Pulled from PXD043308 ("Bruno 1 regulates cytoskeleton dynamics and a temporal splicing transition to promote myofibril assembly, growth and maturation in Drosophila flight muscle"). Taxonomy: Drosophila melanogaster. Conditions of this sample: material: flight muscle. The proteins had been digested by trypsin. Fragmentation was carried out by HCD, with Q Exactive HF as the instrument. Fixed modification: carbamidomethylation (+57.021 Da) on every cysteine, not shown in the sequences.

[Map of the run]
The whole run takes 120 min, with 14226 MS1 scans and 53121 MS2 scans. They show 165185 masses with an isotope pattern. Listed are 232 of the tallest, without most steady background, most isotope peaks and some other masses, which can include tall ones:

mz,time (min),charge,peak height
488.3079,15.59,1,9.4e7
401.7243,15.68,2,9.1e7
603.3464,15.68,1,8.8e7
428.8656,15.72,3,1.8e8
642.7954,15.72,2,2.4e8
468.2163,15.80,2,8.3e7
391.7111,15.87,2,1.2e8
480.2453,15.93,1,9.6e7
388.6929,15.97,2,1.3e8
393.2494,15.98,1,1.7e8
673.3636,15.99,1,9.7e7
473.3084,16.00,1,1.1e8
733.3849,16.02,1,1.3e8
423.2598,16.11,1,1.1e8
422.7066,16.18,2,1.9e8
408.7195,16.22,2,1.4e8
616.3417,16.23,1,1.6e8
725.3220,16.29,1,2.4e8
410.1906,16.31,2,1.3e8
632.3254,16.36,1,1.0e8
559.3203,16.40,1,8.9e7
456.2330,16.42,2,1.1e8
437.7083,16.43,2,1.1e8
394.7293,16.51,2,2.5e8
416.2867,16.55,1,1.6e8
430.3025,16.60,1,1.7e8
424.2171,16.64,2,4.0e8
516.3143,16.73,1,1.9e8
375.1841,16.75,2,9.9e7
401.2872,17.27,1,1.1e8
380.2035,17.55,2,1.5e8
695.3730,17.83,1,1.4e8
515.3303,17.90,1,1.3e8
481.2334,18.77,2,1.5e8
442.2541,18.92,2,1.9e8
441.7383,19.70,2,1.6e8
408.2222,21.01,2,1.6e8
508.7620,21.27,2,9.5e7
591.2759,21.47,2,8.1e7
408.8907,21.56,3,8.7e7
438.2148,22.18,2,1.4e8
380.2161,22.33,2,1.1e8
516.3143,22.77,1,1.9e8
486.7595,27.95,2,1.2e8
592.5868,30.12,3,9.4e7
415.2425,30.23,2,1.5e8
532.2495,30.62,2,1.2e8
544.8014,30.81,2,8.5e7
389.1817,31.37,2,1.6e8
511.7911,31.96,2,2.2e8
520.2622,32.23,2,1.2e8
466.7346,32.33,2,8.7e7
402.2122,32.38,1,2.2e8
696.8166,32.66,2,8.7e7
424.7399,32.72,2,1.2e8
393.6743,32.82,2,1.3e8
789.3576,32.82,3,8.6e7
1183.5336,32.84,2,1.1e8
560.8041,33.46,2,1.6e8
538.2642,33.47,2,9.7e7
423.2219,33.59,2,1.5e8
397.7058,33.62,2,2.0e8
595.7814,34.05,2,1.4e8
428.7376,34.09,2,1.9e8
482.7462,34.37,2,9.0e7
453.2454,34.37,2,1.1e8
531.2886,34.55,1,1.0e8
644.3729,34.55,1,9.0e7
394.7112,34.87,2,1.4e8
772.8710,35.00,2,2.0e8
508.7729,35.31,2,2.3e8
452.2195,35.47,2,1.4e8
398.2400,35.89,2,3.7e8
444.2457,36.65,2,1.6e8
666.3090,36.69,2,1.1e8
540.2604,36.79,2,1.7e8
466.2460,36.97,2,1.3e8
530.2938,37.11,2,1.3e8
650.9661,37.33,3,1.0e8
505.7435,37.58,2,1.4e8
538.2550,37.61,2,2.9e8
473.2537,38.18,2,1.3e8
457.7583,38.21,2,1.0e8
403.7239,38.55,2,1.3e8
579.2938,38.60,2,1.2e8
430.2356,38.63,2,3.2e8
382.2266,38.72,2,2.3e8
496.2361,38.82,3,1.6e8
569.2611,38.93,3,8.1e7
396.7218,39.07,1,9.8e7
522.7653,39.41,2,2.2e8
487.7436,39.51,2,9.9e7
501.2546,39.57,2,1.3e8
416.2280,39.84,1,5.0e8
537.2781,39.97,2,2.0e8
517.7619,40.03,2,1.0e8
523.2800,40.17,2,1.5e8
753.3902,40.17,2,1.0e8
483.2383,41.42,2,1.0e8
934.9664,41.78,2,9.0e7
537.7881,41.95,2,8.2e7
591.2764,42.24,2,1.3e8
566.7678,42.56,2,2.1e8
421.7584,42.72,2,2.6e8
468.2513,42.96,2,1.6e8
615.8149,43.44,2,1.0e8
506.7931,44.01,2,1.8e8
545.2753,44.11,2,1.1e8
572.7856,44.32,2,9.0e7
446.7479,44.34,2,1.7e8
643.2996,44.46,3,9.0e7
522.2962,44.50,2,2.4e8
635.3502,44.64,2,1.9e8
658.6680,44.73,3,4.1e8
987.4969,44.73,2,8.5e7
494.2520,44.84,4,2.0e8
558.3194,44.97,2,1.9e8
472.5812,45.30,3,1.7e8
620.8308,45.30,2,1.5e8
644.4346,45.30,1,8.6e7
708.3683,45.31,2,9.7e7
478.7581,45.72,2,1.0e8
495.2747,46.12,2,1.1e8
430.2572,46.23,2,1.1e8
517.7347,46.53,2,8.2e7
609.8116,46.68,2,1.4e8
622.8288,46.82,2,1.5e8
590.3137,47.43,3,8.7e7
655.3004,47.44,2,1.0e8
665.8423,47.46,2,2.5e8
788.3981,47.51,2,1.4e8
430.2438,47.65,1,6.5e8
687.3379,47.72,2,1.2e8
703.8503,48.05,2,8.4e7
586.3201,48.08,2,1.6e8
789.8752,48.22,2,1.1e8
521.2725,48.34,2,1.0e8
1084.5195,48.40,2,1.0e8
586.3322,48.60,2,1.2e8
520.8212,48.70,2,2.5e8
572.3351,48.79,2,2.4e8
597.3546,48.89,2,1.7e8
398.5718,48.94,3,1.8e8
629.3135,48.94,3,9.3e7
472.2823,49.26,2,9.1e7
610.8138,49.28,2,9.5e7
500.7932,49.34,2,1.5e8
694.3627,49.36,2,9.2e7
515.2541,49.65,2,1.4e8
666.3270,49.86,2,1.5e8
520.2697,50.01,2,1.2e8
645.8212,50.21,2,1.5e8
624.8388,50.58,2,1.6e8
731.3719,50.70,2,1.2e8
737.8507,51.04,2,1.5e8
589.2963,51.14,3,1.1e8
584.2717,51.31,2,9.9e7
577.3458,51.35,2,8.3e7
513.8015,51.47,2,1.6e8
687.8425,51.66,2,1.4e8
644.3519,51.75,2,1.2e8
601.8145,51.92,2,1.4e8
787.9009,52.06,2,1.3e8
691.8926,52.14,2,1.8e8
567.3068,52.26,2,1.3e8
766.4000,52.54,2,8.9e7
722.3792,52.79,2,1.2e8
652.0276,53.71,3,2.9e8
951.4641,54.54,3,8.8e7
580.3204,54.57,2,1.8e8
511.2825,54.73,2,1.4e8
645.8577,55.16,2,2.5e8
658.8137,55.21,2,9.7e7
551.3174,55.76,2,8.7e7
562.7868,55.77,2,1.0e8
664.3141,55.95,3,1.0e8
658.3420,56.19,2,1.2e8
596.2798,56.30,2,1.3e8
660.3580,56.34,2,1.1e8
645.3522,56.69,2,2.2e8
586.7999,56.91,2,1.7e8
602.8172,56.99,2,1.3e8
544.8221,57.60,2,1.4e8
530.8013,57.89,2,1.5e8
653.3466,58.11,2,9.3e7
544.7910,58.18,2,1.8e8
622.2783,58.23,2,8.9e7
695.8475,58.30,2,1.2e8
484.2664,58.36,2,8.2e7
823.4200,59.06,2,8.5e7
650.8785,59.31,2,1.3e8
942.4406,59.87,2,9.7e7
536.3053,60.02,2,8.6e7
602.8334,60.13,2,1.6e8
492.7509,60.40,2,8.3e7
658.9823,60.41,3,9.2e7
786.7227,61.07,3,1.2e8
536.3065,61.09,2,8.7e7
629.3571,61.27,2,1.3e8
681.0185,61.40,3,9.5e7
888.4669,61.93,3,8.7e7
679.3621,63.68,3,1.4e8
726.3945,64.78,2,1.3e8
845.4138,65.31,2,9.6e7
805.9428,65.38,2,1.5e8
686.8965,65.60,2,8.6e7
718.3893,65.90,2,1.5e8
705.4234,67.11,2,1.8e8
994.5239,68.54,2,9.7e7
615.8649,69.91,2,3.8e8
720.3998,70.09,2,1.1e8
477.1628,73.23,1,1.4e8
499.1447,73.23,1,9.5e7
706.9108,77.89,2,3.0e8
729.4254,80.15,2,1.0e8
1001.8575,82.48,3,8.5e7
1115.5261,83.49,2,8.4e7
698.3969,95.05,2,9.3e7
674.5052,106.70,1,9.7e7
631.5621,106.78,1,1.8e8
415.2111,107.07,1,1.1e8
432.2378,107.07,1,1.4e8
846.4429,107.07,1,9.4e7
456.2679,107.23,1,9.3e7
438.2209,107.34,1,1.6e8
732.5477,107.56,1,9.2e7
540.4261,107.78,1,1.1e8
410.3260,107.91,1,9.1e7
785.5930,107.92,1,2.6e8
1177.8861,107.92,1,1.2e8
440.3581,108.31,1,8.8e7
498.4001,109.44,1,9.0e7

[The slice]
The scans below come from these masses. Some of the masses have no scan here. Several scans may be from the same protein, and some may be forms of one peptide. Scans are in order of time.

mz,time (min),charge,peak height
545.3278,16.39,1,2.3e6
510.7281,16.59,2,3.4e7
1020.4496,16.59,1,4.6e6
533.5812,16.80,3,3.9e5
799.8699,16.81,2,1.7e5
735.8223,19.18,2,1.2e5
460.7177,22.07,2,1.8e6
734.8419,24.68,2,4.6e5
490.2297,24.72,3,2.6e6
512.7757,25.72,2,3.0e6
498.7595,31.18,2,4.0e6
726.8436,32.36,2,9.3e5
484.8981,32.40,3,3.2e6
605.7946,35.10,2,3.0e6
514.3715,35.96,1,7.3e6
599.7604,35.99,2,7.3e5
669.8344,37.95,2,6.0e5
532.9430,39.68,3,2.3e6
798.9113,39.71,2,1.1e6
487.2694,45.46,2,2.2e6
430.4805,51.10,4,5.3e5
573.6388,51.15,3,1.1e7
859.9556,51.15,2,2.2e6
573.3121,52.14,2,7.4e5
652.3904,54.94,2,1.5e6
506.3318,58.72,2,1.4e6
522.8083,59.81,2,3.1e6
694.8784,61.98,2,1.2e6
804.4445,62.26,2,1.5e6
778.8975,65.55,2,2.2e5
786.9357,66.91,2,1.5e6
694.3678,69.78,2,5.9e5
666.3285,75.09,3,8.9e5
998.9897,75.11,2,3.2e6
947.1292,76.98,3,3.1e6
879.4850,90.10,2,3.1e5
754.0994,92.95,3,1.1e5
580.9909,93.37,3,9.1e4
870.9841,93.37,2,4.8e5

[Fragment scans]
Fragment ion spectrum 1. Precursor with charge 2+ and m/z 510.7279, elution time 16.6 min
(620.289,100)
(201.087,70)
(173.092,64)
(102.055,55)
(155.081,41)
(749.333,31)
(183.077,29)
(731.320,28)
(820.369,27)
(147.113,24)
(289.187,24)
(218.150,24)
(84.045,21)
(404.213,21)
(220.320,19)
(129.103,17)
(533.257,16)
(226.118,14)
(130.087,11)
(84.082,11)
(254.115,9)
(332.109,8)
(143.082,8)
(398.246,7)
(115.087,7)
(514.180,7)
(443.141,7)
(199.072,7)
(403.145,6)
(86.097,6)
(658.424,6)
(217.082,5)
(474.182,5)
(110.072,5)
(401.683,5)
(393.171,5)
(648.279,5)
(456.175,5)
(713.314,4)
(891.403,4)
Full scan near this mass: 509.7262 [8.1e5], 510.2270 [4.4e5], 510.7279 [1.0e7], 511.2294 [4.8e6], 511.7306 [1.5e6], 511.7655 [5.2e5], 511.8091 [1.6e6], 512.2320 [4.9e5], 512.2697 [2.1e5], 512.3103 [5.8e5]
Marked peaks:
147.113: y1 +K
218.150: y2 +A
289.187: y3 +A
404.213: y4 +D
533.257: y5 +E
620.289: y6 +S
749.333: y7 +E
820.369: y8 +A
891.403: y9 +A
201.087: b2 +EA
129.103: y1-H2O
130.087: y1-NH3
731.320: y7-H2O
401.683: y8-H2O 2+
183.077: b2-H2O
254.115: b3-H2O
102.055: a1
173.092: a2
115.087: AA-CO internal
143.082: AA internal
199.072: ES-H2O internal
217.082: ES internal
332.109: SED internal
403.145: SEDA internal
84.045: imm(E-H2O)
84.082: imm(K-NH3)
Sequences that fit:
#1 EAAESEDAAK (0.99)
From: Large ribosomal subunit protein eL13 (RpL13, P41126)

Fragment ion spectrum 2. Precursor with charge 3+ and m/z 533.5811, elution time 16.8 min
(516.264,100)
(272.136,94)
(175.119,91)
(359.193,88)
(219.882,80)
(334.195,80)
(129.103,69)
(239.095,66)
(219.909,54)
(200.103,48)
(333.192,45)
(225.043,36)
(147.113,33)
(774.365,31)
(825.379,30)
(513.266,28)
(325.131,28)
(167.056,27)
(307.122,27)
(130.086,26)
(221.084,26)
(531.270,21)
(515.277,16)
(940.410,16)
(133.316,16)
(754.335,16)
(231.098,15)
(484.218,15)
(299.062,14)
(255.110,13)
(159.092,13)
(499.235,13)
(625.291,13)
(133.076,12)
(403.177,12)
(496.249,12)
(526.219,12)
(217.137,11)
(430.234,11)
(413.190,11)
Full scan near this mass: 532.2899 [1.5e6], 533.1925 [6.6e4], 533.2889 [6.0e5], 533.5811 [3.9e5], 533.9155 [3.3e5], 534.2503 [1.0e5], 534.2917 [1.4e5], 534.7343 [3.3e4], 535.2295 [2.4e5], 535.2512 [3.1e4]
Marked peaks:
147.113: y1 +K
496.249: y4 +HPD
625.291: y5 +E
754.335: y6 +E
825.379: y7 +A
413.190: y7 2+
940.410: y8 +D
359.193: b3 +KTE
430.234: b4 +A
531.270: b5 +T
774.365: b7 +QD
129.103: y1-H2O
130.086: y1-NH3
526.219: y9-NH3 2+
513.266: b5-H2O
Sequences that fit:
#1 KTEATQDAEEHPDK (0.99)
From: Msr-110, isoform C (Msr-110, Q8IQ63)

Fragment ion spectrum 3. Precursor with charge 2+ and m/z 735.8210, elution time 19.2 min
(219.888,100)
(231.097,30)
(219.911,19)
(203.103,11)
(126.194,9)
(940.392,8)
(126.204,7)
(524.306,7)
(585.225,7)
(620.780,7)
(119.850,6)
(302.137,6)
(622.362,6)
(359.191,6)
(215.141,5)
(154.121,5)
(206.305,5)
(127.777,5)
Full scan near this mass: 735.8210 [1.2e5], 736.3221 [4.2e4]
Compared with scan 2, the neutral mass is about 128.09 Da lighter. Shared peaks include scan 2's y8. Moved by the same mass: scan 2's b3 to 231.097 (b2 here), b4 to 302.137 (b3 here).
Marked peaks:
359.191: y3 +PDK
940.392: y8
620.780: y11 2+ +ATQ
231.097: b2 +TE
302.137: b3 +A
203.103: a2
Sequences that fit:
#1 TEATQDAEEHPDK (0.90)
From: Msr-110, isoform C (Msr-110, Q8IQ63)

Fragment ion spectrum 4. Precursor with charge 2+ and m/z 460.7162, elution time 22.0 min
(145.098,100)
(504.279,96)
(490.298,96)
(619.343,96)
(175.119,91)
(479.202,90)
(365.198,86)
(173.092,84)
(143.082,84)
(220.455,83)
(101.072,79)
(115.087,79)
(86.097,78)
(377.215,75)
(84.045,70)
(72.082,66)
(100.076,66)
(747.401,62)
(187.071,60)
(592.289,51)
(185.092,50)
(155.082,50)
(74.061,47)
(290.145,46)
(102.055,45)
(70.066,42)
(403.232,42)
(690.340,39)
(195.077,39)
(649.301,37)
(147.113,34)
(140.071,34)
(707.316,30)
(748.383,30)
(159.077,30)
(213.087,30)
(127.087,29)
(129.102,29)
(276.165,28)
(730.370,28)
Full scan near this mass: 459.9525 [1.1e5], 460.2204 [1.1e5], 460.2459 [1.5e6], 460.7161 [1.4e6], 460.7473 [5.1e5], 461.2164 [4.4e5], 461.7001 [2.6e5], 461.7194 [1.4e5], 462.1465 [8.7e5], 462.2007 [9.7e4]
Marked peaks:
175.119: y1 +R
479.202: y4 +GCS
592.289: y5 +I
707.316: y6 +D
143.082: b2 +AA
115.087: a2
86.097: imm(L/I)
Sequences that fit:
#1 AAADIGCSR (0.99)
From: Arginine-hydroxylase NDUFAF5, mitochondrial (Dmel\CG8067, Q7K1S1)
Another precursor seems to contribute: ATQELTTR, 2+, precursor 460.25. Ions: b2 173.092, y2 276.165, y3 377.215, y4 490.298, y5 619.343, y6 747.401

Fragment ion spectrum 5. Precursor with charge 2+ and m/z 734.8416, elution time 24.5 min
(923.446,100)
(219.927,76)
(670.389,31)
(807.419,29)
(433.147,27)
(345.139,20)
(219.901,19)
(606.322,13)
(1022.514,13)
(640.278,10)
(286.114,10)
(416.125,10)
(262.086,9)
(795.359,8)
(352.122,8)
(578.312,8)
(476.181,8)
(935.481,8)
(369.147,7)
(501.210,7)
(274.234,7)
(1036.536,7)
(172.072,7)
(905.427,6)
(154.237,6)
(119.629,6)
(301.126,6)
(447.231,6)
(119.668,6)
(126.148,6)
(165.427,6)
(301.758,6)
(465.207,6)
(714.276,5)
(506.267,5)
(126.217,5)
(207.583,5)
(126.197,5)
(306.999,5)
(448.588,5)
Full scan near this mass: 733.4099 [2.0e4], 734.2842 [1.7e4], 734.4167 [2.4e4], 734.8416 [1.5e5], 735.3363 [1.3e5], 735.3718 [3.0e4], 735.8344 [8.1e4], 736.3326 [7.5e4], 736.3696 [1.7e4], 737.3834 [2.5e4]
Marked peaks:
447.231: y3 +YHK
923.446: y7
1036.536: y8 +I
172.072: b2 +GN
286.114: b3 +N
433.147: b4 +M(ox)
416.125: b4-NH3
640.278: PNQHY internal
Sequences that fit:
#1 GNNM(ox)IPNQHYHK (0.90)
From: Large ribosomal subunit protein eL13 (RpL13, P41126)

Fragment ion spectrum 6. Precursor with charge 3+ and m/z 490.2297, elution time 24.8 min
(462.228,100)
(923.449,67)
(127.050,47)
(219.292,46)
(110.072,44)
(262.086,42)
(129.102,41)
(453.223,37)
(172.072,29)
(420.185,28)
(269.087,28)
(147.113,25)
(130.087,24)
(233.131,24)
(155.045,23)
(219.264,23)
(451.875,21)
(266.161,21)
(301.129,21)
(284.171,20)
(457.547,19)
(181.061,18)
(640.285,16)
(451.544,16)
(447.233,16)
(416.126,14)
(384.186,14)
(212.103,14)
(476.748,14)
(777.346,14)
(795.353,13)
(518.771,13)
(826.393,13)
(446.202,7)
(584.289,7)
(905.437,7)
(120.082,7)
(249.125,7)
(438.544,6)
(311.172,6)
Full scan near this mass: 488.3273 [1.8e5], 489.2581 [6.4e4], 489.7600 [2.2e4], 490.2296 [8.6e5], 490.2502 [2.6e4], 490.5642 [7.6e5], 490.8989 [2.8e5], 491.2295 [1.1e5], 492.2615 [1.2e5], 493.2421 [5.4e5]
Same neutral mass as scan 5, in a different charge state and at about the same time. Recurring here: scan 5's b2, y3 and y7.
Marked peaks:
147.113: y1 +K
284.171: y2 +H
447.233: y3 +Y
584.289: y4 +H
826.393: y6 +NQ
923.449: y7 +P
462.228: y7 2+
518.771: y8 2+ +I
172.072: b2 +GN
129.102: y1-H2O
130.087: y1-NH3
266.161: y2-H2O
155.045: b2-NH3
269.087: b3-NH3
416.126: b4-NH3
212.103: PN internal
262.086: NM(ox) internal
301.129: HY internal
640.285: PNQHY internal
777.346: PNQHYH internal
110.072: imm(H)
Sequences that fit:
#1 GNNM(ox)IPNQHYHK (0.99)
From: Large ribosomal subunit protein eL13 (RpL13, P41126)

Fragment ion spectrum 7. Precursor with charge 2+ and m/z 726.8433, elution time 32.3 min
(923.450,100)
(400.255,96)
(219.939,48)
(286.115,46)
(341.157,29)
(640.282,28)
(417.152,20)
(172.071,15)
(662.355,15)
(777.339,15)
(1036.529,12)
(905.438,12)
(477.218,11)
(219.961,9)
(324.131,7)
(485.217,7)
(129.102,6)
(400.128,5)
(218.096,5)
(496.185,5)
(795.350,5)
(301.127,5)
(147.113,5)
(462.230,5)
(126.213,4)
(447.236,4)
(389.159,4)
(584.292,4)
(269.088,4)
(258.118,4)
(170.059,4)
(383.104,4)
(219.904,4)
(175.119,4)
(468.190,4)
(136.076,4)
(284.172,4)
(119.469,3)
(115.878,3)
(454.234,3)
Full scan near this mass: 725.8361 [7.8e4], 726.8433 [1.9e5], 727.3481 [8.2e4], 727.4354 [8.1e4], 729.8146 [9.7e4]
Compared with scan 6, this peptide measures about 16.00 Da lighter. The peaks in common include scan 6's b2, y1, y2, y3, y4, y7 and y7 2+.
Marked peaks:
147.113: y1 +K
284.172: y2 +H
447.236: y3 +Y
584.292: y4 +H
923.450: y7 +PNQ
462.230: y7 2+
1036.529: y8 +I
172.071: b2 +GN
286.115: b3 +N
417.152: b4 +M
129.102: y1-H2O
269.088: b3-NH3
400.128: b4-NH3
258.118: a3
389.159: a4
301.127: HY internal
477.218: PNQH internal
640.282: PNQHY internal
777.339: PNQHYH internal
136.076: imm(Y)
Sequences that fit:
#1 GNNMIPNQHYHK (0.99)
From: Large ribosomal subunit protein eL13 (RpL13, P41126)

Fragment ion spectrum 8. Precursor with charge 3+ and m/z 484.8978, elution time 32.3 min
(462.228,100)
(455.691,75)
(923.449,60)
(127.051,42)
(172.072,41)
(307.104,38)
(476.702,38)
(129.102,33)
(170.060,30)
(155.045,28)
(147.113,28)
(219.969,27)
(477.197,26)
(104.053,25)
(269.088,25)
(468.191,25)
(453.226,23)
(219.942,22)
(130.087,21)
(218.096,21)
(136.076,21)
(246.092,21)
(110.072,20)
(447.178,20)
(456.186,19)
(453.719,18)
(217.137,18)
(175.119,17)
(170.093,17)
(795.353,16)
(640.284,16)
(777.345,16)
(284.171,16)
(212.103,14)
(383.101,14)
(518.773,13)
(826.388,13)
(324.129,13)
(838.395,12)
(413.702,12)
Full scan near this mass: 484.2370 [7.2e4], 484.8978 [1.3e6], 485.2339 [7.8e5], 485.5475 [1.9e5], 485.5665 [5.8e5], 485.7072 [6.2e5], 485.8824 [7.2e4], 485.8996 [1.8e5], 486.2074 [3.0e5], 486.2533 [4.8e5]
The same neutral mass as scan 7, at another charge and at about the same time. Shared peaks include that scan's b2, y1, y2, y7 and y7 2+.
Marked peaks:
147.113: y1 +K
284.171: y2 +H
826.388: y6
413.702: y6 2+
923.449: y7 +P
462.228: y7 2+
518.773: y8 2+ +I
172.072: b2 +GN
129.102: y1-H2O
130.087: y1-NH3
453.719: y7-NH3 2+
155.045: b2-NH3
269.088: b3-NH3
212.103: PN internal
218.096: NM-CO internal
246.092: NM internal
640.284: PNQHY internal
777.345: PNQHYH internal
104.053: imm(M)
110.072: imm(H)
136.076: imm(Y)
Sequences that fit:
#1 GNNMIPNQHYHK (0.99)
From: Large ribosomal subunit protein eL13 (RpL13, P41126)

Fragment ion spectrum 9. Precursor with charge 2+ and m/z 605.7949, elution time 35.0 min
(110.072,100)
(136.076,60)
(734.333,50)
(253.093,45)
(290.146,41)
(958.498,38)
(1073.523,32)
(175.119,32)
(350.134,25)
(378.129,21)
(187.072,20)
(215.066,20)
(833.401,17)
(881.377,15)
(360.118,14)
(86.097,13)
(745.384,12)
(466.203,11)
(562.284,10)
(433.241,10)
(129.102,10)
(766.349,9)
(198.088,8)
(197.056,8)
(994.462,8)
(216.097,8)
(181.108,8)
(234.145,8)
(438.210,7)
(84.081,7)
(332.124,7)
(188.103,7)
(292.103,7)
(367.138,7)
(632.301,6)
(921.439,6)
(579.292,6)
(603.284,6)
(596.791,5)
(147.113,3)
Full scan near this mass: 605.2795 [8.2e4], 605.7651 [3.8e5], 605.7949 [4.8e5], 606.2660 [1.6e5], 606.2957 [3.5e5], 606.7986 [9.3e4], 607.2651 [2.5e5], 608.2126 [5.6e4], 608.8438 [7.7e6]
Marked peaks:
175.119: y1 +R
290.146: y2 +D
632.301: y5 +QVD
745.384: y6 +I
958.498: y9 +GGV
1073.523: y10 +D
253.093: b2 +HD
367.138: b4 +GG
466.203: b5 +V
579.292: b6 +I
921.439: b9 +QVD
292.103: b3-H2O
438.210: a5
596.791: p-H2O 2+
86.097: imm(L/I)
110.072: imm(H)
Sequences that fit:
#1 HDGGVIQVDDR (0.75)

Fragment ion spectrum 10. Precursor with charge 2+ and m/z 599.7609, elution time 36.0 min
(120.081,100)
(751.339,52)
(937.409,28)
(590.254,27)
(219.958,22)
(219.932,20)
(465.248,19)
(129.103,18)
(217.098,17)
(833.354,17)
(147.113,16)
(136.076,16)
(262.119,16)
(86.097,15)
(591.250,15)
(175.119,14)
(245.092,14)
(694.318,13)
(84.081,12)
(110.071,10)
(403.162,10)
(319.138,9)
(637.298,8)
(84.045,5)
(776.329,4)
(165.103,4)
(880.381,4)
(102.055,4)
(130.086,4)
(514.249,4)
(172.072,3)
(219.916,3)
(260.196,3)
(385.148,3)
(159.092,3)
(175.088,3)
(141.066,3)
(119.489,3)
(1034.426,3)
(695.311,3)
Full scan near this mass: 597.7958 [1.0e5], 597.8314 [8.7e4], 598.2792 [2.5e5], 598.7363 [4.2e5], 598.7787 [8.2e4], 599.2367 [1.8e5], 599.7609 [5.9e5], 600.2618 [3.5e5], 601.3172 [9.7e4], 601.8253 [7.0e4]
Marked peaks:
147.113: y1 +K
465.248: y5
637.298: y7 +GD
694.318: y8 +G
751.339: y9 +G
880.381: y10 +E
937.409: y11 +G
262.119: b2 +FN
319.138: b3 +G
129.103: y1-H2O
130.086: y1-NH3
1034.426: y12-NH3
245.092: b2-NH3
591.250: p-NH3 2+
172.072: NG internal
84.045: imm(E-H2O)
84.081: imm(K-NH3)
102.055: imm(E)
120.081: imm(F)
Sequences that fit:
#1 FNGEGGGDGGGFK (0.99)
From: Nopp140, isoform E (Nopp140, M9PFZ1)

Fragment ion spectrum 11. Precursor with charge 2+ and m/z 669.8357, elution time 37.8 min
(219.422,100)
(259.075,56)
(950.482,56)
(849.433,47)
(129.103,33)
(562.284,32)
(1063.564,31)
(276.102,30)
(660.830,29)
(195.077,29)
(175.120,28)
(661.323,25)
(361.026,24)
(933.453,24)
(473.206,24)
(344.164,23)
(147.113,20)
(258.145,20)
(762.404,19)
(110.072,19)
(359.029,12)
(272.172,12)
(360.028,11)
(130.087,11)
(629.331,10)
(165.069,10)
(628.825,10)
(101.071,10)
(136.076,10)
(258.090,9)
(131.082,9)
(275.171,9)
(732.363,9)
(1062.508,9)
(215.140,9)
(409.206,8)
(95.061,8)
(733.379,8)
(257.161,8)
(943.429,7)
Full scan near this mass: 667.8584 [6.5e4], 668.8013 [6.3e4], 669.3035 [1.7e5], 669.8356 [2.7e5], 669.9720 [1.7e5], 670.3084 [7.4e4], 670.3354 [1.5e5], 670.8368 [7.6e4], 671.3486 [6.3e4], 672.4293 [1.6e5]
Marked peaks:
147.113: y1 +K
275.171: y2 +Q
562.284: y5 +GTE
762.404: y7 +SL
849.433: y8 +S
950.482: y9 +T
1063.564: y10 +I
276.102: b2 +QM(ox)
129.103: y1-H2O
130.087: y1-NH3
257.161: y2-H2O
258.145: y2-NH3
933.453: y9-NH3
258.090: b2-H2O
259.075: b2-NH3
473.206: b4-NH3
101.071: a1
660.830: p-H2O 2+
661.323: p-NH3 2+
215.140: IT internal
Sequences that fit:
#1 QM(ox)ITSSLGTEQK (0.99)
From: Major facilitator superfamily transporter 3 (MFS3, Q9VPX2)

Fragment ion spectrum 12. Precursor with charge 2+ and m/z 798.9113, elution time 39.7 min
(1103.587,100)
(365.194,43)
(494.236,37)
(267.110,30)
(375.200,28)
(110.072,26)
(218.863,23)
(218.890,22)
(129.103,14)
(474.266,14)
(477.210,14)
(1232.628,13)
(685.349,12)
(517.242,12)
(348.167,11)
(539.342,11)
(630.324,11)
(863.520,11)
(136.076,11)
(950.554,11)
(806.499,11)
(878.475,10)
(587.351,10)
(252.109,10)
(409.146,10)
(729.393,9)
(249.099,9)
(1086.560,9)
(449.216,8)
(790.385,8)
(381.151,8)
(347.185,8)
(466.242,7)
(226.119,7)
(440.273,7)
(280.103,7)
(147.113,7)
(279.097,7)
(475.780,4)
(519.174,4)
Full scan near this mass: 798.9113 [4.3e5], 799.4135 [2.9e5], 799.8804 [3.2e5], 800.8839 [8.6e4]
Marked peaks:
147.113: y1 +K
375.200: y4 +GGN
474.266: y5 +V
587.351: y6 +I
878.475: y8 +YQ
1103.587: y10 +PQ
1232.628: y11 +E
685.349: y12 2+ +H
365.194: b3 +INH
494.236: b4 +E
129.103: y1-H2O
1086.560: y10-NH3
347.185: b3-H2O
348.167: b3-NH3
477.210: b4-NH3
466.242: a4
226.119: PQ internal
249.099: HE-H2O internal
252.109: NH internal
267.110: HE internal
381.151: NHE internal
517.242: PQYQ internal
630.324: PQYQI internal
729.393: PQYQIV internal
110.072: imm(H)
136.076: imm(Y)
Sequences that fit:
#1 INHEPQYQIVGGNK (0.99)
From: Protein I'm not dead yet (Indy, Q9VVT2)

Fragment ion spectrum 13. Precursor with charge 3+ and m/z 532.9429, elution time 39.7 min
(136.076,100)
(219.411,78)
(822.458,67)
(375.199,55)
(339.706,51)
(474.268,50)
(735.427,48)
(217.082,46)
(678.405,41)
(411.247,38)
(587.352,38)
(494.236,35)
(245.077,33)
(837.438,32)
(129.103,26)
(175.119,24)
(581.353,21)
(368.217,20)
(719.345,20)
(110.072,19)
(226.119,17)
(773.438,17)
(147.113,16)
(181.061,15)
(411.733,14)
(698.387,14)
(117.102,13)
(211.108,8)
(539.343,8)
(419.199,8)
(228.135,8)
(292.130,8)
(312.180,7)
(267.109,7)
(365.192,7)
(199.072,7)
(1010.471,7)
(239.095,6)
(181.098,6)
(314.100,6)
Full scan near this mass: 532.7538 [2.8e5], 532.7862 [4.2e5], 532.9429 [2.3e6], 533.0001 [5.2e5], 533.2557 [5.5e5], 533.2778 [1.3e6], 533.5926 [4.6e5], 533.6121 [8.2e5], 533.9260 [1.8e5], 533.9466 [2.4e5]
Same neutral mass as scan 12, in a different charge state and at about the same time. The peaks in common include scan 12's b3, b4, y1, y4, y5 and y6.
Marked peaks:
147.113: y1 +K
375.199: y4 +GGN
474.268: y5 +V
587.352: y6 +I
228.135: b2 +IN
365.192: b3 +H
494.236: b4 +E
719.345: b6 +PQ
1010.471: b8 +YQ
129.103: y1-H2O
698.387: y7-NH3
211.108: b2-NH3
110.072: imm(H)
136.076: imm(Y)
Sequences that fit:
#1 INHEPQYQIVGGNK (0.99)
From: Protein I'm not dead yet (Indy, Q9VVT2)

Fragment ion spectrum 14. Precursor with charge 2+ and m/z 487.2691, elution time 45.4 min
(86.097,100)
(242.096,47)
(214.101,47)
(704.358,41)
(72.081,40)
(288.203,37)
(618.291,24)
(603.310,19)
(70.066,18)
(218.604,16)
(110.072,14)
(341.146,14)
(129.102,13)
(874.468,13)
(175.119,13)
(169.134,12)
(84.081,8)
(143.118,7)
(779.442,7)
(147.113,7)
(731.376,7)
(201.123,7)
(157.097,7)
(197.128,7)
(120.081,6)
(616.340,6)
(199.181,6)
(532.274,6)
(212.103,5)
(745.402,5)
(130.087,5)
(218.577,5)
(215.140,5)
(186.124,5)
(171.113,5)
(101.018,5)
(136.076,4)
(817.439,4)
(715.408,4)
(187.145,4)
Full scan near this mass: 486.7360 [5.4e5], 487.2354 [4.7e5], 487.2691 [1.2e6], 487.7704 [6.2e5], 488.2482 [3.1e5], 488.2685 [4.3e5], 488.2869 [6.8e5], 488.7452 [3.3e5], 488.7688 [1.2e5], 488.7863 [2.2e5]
Marked peaks:
175.119: y1 +R
288.203: y2 +L
532.274: y4 +ED
603.310: y5 +A
704.358: y6 +T
817.439: y7 +I
874.468: y8 +G
157.097: b2 +VG
129.102: a2
143.118: GI-CO internal
171.113: GI internal
187.145: IT-CO internal
197.128: IT-H2O internal
215.140: IT internal
72.081: imm(V)
86.097: imm(L/I)
Sequences that fit:
#1 VGITAEDLR (0.99)
From: Msr-110, isoform C (Msr-110, Q8IQ63)

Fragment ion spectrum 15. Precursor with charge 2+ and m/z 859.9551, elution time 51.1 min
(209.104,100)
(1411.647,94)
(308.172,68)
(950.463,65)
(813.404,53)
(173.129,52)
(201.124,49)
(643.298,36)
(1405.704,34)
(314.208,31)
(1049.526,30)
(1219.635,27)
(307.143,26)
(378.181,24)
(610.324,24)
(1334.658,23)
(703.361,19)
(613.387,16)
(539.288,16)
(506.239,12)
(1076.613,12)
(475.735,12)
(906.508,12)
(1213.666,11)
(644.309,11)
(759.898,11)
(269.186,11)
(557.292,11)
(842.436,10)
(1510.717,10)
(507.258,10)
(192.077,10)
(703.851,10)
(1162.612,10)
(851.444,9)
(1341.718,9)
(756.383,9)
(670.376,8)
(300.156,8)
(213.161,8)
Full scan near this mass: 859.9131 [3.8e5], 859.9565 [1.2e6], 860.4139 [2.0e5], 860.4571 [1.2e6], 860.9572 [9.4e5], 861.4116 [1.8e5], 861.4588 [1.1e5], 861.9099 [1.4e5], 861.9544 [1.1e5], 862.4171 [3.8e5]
Marked peaks:
307.143: y2 +CK
378.181: y3 +A
506.239: y4 +Q
643.298: y5 +H
756.383: y6 +I
813.404: y7 +G
950.463: y8 +H
475.735: y8 2+
1049.526: y9 +V
1162.612: y10 +L
1219.635: y11 +G
610.324: y11 2+
1334.658: y12 +D
1405.704: y13 +A
703.361: y13 2+
759.898: y14 2+ +I
201.124: b2 +SL
314.208: b3 +I
557.292: b6 +ADG
670.376: b7 +L
906.508: b9 +VH
1076.613: b11 +GI
1213.666: b12 +H
1341.718: b13 +Q
539.288: b6-H2O
173.129: a2
851.444: p-NH3 2+
213.161: LV internal
300.156: IAD internal
308.172: HGI internal
Sequences that fit:
#1 SLIADGLVHGIHQACK (0.99)
From: Small ribosomal subunit protein eS12 (RpS12, P80455)

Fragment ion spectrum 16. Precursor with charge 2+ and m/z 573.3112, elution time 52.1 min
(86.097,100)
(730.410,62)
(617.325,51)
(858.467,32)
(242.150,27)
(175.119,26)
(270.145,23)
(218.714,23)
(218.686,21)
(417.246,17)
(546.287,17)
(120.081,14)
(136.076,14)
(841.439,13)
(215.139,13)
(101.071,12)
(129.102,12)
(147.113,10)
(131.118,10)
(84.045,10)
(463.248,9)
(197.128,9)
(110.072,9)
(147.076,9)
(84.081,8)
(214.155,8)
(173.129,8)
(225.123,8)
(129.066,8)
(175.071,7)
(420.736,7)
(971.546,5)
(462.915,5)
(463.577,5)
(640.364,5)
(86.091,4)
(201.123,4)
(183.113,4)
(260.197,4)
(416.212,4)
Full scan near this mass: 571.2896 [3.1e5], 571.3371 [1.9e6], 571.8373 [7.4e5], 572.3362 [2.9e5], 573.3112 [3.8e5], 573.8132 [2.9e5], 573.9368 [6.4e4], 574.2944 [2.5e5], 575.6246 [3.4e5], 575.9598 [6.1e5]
Marked peaks:
175.119: y1 +R
417.246: y3 +LE
546.287: y4 +E
617.325: y5 +A
730.410: y6 +L
858.467: y7 +Q
971.546: y8 +L
175.071: b2 +SS
416.212: b4 +LQ
841.439: y7-NH3
420.736: y7-H2O 2+
270.145: b3-H2O
147.076: a2
173.129: SL-CO internal
183.113: SL-H2O internal
201.123: SL internal
214.155: LQ-CO internal
242.150: LQ internal
84.045: imm(E-H2O)
86.097: imm(L/I)
101.071: imm(Q)
Sequences that fit:
#1 SSLQLAELER (0.99)
From: Arginine-hydroxylase NDUFAF5, mitochondrial (Dmel\CG8067, Q7K1S1)

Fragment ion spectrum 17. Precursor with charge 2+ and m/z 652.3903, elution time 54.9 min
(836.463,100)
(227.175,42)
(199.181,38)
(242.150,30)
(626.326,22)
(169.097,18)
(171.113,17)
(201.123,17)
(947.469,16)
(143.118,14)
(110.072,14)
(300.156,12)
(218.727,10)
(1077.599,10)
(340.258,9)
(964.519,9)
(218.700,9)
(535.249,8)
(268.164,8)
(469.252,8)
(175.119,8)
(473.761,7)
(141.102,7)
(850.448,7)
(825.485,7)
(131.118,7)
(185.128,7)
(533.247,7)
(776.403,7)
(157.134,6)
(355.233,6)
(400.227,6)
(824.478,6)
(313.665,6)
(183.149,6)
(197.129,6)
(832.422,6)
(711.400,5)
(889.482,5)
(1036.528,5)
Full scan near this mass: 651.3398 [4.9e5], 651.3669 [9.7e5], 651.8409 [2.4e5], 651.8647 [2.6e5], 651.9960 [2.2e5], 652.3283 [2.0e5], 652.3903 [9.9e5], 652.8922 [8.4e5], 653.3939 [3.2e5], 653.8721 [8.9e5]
Marked peaks:
175.119: y1 +R
400.227: y3 +QP
626.326: y5 +PE
313.665: y5 2+
836.463: y7 +PL
964.519: y8 +Q
1077.599: y9 +L
227.175: b2 +LI
340.258: b3 +L
473.761: y8-H2O 2+
199.181: a2
242.150: LQ internal
355.233: ILQ internal
Sequences that fit:
#1 LILQPLPEQPR (0.99)
From: Msr-110, isoform C (Msr-110, Q8IQ63)

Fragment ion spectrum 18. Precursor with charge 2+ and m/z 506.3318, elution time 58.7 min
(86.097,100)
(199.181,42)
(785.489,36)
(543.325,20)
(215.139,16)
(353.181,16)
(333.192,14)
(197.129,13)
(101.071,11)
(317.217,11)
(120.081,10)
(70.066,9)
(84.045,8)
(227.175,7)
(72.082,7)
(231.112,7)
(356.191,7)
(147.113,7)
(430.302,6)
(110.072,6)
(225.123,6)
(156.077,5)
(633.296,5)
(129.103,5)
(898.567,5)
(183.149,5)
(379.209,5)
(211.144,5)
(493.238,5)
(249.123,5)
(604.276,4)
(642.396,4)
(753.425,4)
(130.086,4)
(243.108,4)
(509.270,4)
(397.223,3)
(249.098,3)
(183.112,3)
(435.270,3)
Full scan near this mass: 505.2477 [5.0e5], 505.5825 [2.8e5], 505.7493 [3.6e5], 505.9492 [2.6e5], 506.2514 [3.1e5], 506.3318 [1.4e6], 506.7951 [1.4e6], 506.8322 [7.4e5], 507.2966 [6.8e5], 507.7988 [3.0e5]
Marked peaks:
147.113: y1 +K
317.217: y3 +GL
430.302: y4 +I
785.489: y8
898.567: y9 +I
227.175: b2 +LI
129.103: y1-H2O
130.086: y1-NH3
199.181: a2
243.108: GNA internal
356.191: IGNA internal
86.097: imm(L/I)
Sequences that fit:
#1 LIGNALIGLK (0.99)
From: Protein I'm not dead yet (Indy, Q9VVT2)

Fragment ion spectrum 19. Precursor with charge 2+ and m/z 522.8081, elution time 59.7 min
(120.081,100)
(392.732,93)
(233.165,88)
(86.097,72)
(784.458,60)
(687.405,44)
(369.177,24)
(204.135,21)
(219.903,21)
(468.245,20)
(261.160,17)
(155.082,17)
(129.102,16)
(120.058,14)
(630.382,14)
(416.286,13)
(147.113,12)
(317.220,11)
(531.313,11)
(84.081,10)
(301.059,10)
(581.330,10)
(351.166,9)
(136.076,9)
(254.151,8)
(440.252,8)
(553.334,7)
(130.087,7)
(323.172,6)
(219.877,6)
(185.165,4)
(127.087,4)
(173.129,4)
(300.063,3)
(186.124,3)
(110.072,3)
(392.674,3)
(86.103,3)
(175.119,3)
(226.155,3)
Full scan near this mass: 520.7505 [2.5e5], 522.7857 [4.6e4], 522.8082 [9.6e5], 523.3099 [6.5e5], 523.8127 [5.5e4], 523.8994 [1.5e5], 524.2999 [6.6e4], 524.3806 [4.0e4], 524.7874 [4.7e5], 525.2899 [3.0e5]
Marked peaks:
147.113: y1 +K
204.135: y2 +G
317.220: y3 +L
416.286: y4 +V
531.313: y5 +D
630.382: y6 +V
687.405: y7 +G
784.458: y8 +P
392.732: y8 2+
261.160: b2 +FL
129.102: y1-H2O
130.087: y1-NH3
186.124: y2-H2O
233.165: a2
127.087: PG-CO internal
155.082: PG internal
254.151: PGV internal
369.177: PGVD internal
468.245: PGVDV internal
581.330: PGVDVL internal
84.081: imm(K-NH3)
86.097: imm(L/I)
120.081: imm(F)
Sequences that fit:
#1 FLPGVDVLGK (0.99)
From: NFU1 iron-sulfur cluster scaffold homolog, mitochondrial (CG32500, Q8SY96)

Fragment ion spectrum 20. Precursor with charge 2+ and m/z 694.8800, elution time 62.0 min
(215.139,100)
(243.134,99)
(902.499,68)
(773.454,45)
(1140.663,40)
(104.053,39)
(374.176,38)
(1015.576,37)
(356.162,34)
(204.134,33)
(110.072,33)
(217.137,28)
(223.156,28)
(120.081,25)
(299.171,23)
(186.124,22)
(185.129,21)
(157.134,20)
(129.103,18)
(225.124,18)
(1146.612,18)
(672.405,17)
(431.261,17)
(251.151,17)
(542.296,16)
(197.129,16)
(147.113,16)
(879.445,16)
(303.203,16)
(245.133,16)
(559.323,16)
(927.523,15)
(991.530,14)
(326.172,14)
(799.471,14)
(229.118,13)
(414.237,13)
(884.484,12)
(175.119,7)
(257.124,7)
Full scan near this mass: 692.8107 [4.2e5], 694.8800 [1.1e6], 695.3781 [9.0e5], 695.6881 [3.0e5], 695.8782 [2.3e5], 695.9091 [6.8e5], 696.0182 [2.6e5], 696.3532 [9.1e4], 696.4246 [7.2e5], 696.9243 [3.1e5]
Marked peaks:
147.113: y1 +K
204.134: y2 +G
303.203: y3 +V
431.261: y4 +Q
559.323: y5 +Q
672.405: y6 +L
773.454: y7 +T
902.499: y8 +E
1015.576: y9 +L
1146.612: y10 +M
243.134: b2 +EL
374.176: b3 +M
129.103: y1-H2O
186.124: y2-H2O
414.237: y4-NH3
542.296: y5-NH3
884.484: y8-H2O
225.124: b2-H2O
356.162: b3-H2O
215.139: a2
217.137: LM-CO internal
245.133: LM internal
257.124: QQ internal
104.053: imm(M)
Sequences that fit:
#1 ELMLETLQQVGK (0.99)
From: Msr-110, isoform C (Msr-110, Q8IQ63)

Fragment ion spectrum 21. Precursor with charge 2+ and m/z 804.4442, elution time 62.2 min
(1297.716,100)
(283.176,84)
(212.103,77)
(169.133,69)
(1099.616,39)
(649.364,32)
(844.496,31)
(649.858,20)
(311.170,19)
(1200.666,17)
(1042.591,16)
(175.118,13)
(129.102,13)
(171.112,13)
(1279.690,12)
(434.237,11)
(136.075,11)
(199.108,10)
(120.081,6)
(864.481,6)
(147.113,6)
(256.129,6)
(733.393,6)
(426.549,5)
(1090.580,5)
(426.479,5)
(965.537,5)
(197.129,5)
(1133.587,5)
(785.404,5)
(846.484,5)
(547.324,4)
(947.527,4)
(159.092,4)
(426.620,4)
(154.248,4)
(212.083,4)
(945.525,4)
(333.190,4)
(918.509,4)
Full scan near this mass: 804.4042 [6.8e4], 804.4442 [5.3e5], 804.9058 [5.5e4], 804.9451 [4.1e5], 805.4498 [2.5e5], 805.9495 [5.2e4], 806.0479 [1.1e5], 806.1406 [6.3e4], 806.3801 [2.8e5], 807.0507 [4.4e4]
Marked peaks:
147.113: y1 +K
333.190: y2 +W
434.237: y3 +T
547.324: y4 +I
844.496: y7 +PSL
945.525: y8 +T
1042.591: y9 +P
1099.616: y10 +G
1200.666: y11 +T
1297.716: y12 +P
649.364: y12 2+
212.103: b3 +GGP
311.170: b4 +V
129.102: y1-H2O
1279.690: y12-H2O
283.176: a4
169.133: PV-CO internal
171.112: PT-CO internal
197.129: PV internal
199.108: PT internal
256.129: PTG internal
159.092: imm(W)
Sequences that fit:
#1 GGPVPTGPTPSLITWK (0.99)
From: Protein I'm not dead yet (Indy, Q9VVT2)

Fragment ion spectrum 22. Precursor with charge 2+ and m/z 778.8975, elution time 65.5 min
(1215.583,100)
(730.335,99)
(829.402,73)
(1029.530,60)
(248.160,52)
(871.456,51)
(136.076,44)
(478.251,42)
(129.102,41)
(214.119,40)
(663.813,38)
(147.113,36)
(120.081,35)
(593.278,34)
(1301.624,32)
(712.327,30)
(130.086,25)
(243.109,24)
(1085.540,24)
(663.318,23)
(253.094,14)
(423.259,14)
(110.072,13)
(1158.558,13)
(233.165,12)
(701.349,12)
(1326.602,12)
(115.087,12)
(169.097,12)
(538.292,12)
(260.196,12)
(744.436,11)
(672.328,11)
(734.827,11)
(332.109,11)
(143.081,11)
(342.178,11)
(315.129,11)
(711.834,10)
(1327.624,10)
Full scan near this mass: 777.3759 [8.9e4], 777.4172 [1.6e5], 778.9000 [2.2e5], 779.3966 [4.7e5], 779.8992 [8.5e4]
Marked peaks:
147.113: y1 +K
260.196: y2 +L
423.259: y3 +Y
538.292: y4 +D
701.349: y5 +Y
871.456: y7 +GL
1085.540: y9 +DV
1301.624: y11 +SE
143.081: b2 +AA
129.102: y1-H2O
130.086: y1-NH3
115.087: a2
332.109: SED internal
136.076: imm(Y)
Sequences that fit:
#1 AALSEDVGLYDYLK (0.99)
From: Arginine-hydroxylase NDUFAF5, mitochondrial (Dmel\CG8067, Q7K1S1)

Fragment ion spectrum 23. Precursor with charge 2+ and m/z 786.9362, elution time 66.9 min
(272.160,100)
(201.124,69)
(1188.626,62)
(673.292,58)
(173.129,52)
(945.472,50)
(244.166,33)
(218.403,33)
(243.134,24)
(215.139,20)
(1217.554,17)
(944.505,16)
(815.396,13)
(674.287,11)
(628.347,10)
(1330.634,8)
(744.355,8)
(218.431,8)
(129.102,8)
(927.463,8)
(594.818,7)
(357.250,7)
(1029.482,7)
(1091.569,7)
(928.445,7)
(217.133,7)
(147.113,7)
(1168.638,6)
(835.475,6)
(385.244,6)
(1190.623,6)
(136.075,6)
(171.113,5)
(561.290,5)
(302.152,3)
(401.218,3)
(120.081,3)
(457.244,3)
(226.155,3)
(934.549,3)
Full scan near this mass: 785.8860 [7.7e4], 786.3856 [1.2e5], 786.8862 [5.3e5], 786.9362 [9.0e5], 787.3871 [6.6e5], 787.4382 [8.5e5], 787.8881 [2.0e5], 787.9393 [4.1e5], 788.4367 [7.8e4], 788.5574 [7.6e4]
Marked peaks:
147.113: y1 +K
244.166: y2 +P
561.290: y5 +TTD
944.505: y9
1091.569: y10 +F
1188.626: y11 +P
594.818: y11 2+
201.124: b2 +TV
272.160: b3 +A
385.244: b4 +L
129.102: y1-H2O
226.155: y2-H2O
173.129: a2
357.250: a4
171.113: VA internal
215.139: LT internal
302.152: PFG internal
401.218: PFGV internal
628.347: PFGVNL internal
120.081: imm(F)
Sequences that fit:
#1 TVALPFGVNLTTDPK (0.99)
From: Msr-110, isoform C (Msr-110, Q8IQ63)
Another precursor seems to contribute: IEIGMDVAASEFYK, 2+, precursor 786.89. Ions: b2 243.134, y3 457.244, y6 744.355, y7 815.396, y11 1217.554, y12 1330.634

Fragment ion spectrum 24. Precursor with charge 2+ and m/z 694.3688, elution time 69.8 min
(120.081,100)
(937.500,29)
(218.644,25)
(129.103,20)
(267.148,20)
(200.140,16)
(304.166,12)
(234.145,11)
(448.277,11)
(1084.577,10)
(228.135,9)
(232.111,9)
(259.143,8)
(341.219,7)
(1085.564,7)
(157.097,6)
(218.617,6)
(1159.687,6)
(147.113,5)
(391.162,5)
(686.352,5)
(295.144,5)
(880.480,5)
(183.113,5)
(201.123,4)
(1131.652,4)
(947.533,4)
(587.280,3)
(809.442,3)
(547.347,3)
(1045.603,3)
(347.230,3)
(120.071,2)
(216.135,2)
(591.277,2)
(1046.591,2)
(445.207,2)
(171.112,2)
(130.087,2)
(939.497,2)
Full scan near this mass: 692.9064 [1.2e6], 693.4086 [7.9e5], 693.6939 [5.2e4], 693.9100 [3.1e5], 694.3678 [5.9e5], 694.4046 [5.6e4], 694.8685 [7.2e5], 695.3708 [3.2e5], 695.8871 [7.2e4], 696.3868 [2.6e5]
Marked peaks:
147.113: y1 +K
234.145: y2 +S
347.230: y3 +I
448.277: y4 +T
547.347: y5 +V
809.442: y7 +DF
880.480: y8 +A
937.500: y9 +G
1084.577: y10 +F
157.097: b2 +GV
304.166: b3 +F
130.087: y1-NH3
216.135: y2-H2O
129.103: a2
183.113: VT-H2O internal
201.123: VT internal
267.148: FF-CO internal
295.144: FF internal
391.162: FGAD internal
120.081: imm(F)
Sequences that fit:
#1 GVFFGADFVTISK (0.99)
From: NFU1 iron-sulfur cluster scaffold homolog, mitochondrial (CG32500, Q8SY96)

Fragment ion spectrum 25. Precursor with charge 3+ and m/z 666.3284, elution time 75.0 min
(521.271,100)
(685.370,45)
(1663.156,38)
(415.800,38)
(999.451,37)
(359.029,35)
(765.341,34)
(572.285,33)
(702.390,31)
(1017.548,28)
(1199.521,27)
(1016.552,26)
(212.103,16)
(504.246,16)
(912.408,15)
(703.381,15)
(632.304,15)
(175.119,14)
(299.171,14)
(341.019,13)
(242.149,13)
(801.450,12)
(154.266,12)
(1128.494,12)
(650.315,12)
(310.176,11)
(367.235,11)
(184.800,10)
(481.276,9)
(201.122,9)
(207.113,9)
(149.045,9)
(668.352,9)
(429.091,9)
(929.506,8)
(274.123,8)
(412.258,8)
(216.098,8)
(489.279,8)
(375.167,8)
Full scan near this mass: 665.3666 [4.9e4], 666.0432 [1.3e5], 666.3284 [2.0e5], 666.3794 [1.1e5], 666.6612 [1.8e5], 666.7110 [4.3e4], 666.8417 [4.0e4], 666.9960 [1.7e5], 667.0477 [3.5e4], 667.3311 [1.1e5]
Marked peaks:
310.176: y2 +YK
521.271: y4 +PN
650.315: y5 +E
765.341: y6 +D
912.408: y7 +F
999.451: y8 +S
1128.494: y9 +E
1199.521: y10 +A
299.171: b3 +QAV
412.258: b4 +L
572.285: b5 +C
685.370: b6 +I
504.246: y4-NH3
632.304: y5-H2O
212.103: PN internal
274.123: LC internal
375.167: PNY internal
Sequences that fit:
#1 QAVLCILAESFDEPNYK (0.99)
From: Small ribosomal subunit protein eS12 (RpS12, P80455)

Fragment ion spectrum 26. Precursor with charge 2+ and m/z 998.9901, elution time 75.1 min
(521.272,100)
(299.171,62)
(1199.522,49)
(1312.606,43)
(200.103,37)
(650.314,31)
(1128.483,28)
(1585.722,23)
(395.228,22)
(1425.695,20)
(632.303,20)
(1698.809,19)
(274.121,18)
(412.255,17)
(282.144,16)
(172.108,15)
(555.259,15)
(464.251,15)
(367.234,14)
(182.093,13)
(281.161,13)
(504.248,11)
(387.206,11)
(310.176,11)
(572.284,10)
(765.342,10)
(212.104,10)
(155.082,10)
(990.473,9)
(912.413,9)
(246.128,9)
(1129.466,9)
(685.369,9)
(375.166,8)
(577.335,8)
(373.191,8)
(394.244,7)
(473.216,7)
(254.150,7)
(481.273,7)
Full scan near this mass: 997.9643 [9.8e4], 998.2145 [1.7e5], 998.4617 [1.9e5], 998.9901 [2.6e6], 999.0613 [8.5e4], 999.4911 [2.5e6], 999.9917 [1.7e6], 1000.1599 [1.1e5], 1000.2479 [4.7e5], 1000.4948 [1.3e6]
The same neutral mass as scan 25, at another charge and at about the same time. The peaks in common include scan 25's b6, y2, y4, y5, y6, y7, y9 and y10.
Marked peaks:
310.176: y2 +YK
521.272: y4 +PN
650.314: y5 +E
765.342: y6 +D
912.413: y7 +F
1128.483: y9 +ES
1199.522: y10 +A
1312.606: y11 +L
1425.695: y12 +I
1585.722: y13 +C
1698.809: y14 +L
200.103: b2 +QA
299.171: b3 +V
412.255: b4 +L
572.284: b5 +C
685.369: b6 +I
504.248: y4-NH3
632.303: y5-H2O
182.093: b2-H2O
281.161: b3-H2O
282.144: b3-NH3
394.244: b4-H2O
395.228: b4-NH3
555.259: b5-NH3
172.108: a2
990.473: p-NH3 2+
212.104: PN internal
246.128: LC-CO internal
274.121: LC internal
373.191: VLC internal
375.166: PNY internal
387.206: LCI internal
Sequences that fit:
#1 QAVLCILAESFDEPNYK (0.99)
From: Small ribosomal subunit protein eS12 (RpS12, P80455)

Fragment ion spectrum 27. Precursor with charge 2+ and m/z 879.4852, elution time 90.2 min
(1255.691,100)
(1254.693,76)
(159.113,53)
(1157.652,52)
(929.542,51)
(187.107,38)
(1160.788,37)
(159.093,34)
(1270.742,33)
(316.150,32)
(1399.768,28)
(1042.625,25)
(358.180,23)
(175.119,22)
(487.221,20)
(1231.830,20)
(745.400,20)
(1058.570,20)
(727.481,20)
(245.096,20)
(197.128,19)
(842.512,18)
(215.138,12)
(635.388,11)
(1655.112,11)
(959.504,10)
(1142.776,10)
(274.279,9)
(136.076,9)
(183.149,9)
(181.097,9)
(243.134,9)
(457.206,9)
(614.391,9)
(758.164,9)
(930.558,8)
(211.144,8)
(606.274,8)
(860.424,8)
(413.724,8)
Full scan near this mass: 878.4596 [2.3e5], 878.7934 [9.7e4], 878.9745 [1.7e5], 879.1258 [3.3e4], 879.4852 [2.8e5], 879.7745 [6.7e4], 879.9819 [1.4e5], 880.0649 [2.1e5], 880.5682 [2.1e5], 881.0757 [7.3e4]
Marked peaks:
175.119: y1 +R
614.391: y6
727.481: y7 +L
842.512: y8 +D
929.542: y9 +S
1042.625: y10 +L
1157.652: y11 +D
1270.742: y12 +L
1399.768: y13 +E
245.096: b2 +M(ox)P
358.180: b3 +L
487.221: b4 +E
181.097: b2-CH4SO
316.150: DLS internal
Sequences that fit:
#1 M(ox)PLELDLSDLAAAILR with an M+1 precursor (0.98)
From: Msr-110, isoform C (Msr-110, Q8IQ63)

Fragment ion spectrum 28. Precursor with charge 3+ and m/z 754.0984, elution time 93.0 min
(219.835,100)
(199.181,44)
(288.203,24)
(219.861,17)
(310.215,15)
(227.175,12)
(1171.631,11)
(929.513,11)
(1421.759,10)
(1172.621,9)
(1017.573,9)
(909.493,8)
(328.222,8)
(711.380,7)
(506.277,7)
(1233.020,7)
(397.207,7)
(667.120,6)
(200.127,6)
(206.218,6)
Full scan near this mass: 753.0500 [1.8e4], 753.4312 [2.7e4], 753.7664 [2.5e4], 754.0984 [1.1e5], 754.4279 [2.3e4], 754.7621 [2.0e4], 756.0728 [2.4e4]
Marked peaks: no ion series assigned
Sequences that fit: no reliable match

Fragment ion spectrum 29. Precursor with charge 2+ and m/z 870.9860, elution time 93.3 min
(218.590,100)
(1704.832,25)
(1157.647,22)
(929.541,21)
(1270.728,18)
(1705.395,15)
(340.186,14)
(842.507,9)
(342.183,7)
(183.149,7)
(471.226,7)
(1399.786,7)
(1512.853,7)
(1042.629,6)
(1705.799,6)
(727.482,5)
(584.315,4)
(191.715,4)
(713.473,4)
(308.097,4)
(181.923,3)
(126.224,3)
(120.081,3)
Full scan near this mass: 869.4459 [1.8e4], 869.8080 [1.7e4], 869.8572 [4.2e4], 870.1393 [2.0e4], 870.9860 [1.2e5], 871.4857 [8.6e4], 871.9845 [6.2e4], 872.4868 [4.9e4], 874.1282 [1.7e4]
Marked peaks:
727.482: y7
842.507: y8 +D
929.541: y9 +S
1042.629: y10 +L
1157.647: y11 +D
1270.728: y12 +L
1399.786: y13 +E
1512.853: y14 +L
342.183: b3 +MPL
471.226: b4 +E
584.315: b5 +L
340.186: PLE internal
Sequences that fit:
#1 MPLELDLSDLAAAILR (0.99)
From: Msr-110, isoform C (Msr-110, Q8IQ63)

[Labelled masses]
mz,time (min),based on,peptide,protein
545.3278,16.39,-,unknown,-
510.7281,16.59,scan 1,EAAESEDAAK,RpL13
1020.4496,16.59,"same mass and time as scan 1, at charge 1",EAAESEDAAK,RpL13
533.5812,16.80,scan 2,KTEATQDAEEHPDK,Msr-110
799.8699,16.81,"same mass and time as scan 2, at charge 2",KTEATQDAEEHPDK,Msr-110
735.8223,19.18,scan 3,TEATQDAEEHPDK,Msr-110
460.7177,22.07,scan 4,AAADIGCSR,"Arginine-hydroxylase NDUFAF5, mitochondrial (Q7K1S1)"
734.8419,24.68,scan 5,GNNM(ox)IPNQHYHK,RpL13
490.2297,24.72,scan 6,GNNM(ox)IPNQHYHK,RpL13
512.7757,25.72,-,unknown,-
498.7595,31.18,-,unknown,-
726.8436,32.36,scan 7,GNNMIPNQHYHK,RpL13
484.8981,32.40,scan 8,GNNMIPNQHYHK,RpL13
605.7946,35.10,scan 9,HDGGVIQVDDR (uncertain),-
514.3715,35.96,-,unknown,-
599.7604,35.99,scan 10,FNGEGGGDGGGFK,Nopp140
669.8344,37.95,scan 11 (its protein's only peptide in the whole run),QM(ox)ITSSLGTEQK,MFS3 (rests on one peptide)
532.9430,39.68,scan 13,INHEPQYQIVGGNK,Indy
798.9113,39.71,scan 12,INHEPQYQIVGGNK,Indy
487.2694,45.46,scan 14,VGITAEDLR,Msr-110
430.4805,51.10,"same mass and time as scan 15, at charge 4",SLIADGLVHGIHQACK,RpS12
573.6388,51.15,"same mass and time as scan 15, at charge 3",SLIADGLVHGIHQACK,RpS12
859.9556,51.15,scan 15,SLIADGLVHGIHQACK,RpS12
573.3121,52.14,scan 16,SSLQLAELER,"Arginine-hydroxylase NDUFAF5, mitochondrial (Q7K1S1)"
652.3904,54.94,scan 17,LILQPLPEQPR,Msr-110
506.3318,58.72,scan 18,LIGNALIGLK,Indy
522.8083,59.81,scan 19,FLPGVDVLGK,CG32500
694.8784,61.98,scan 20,ELMLETLQQVGK,Msr-110
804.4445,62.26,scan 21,GGPVPTGPTPSLITWK,Indy
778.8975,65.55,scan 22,AALSEDVGLYDYLK,"Arginine-hydroxylase NDUFAF5, mitochondrial (Q7K1S1)"
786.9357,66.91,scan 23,TVALPFGVNLTTDPK,Msr-110
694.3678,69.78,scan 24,GVFFGADFVTISK,CG32500
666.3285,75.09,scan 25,QAVLCILAESFDEPNYK,RpS12
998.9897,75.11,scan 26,QAVLCILAESFDEPNYK,RpS12
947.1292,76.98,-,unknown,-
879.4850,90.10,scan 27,M(ox)PLELDLSDLAAAILR with an M+1 precursor,Msr-110
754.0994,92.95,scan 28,unknown,-
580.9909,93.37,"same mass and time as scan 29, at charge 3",MPLELDLSDLAAAILR,Msr-110
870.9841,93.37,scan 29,MPLELDLSDLAAAILR,Msr-110

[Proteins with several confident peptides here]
- Scans 1, 5, 6, 7 and 8: 2 peptides of Large ribosomal subunit protein eL13 (RpL13, P41126). These scans cover residues 4-15 and 201-210 of its 218 residues.
- Scans 2, 3, 14, 17, 20, 23, 27 and 29: 7 peptides of Msr-110, isoform C (Msr-110, Q8IQ63). These scans cover residues 104-115, 145-158, 178-193, 219-233, 456-464 and 555-565 of its 625 residues.
- Scans 4, 16 and 22: 3 peptides of Arginine-hydroxylase NDUFAF5, mitochondrial (Dmel\CG8067, Q7K1S1). These scans cover residues 43-56, 76-84 and 184-193 of its 333 residues.
- Scans 12, 13, 18 and 21: 3 peptides of Protein I'm not dead yet (Indy, Q9VVT2). These scans cover residues 196-209, 400-415 and 447-456 of its 590 residues.
- Scans 15, 25 and 26: 2 peptides of Small ribosomal subunit protein eS12 (RpS12, P80455). These scans cover residues 32-47 and 53-69 of its 139 residues.
- Scans 19 and 24: 2 peptides of NFU1 iron-sulfur cluster scaffold homolog, mitochondrial (CG32500, Q8SY96). These scans cover residues 82-91 and 120-132 of its 283 residues.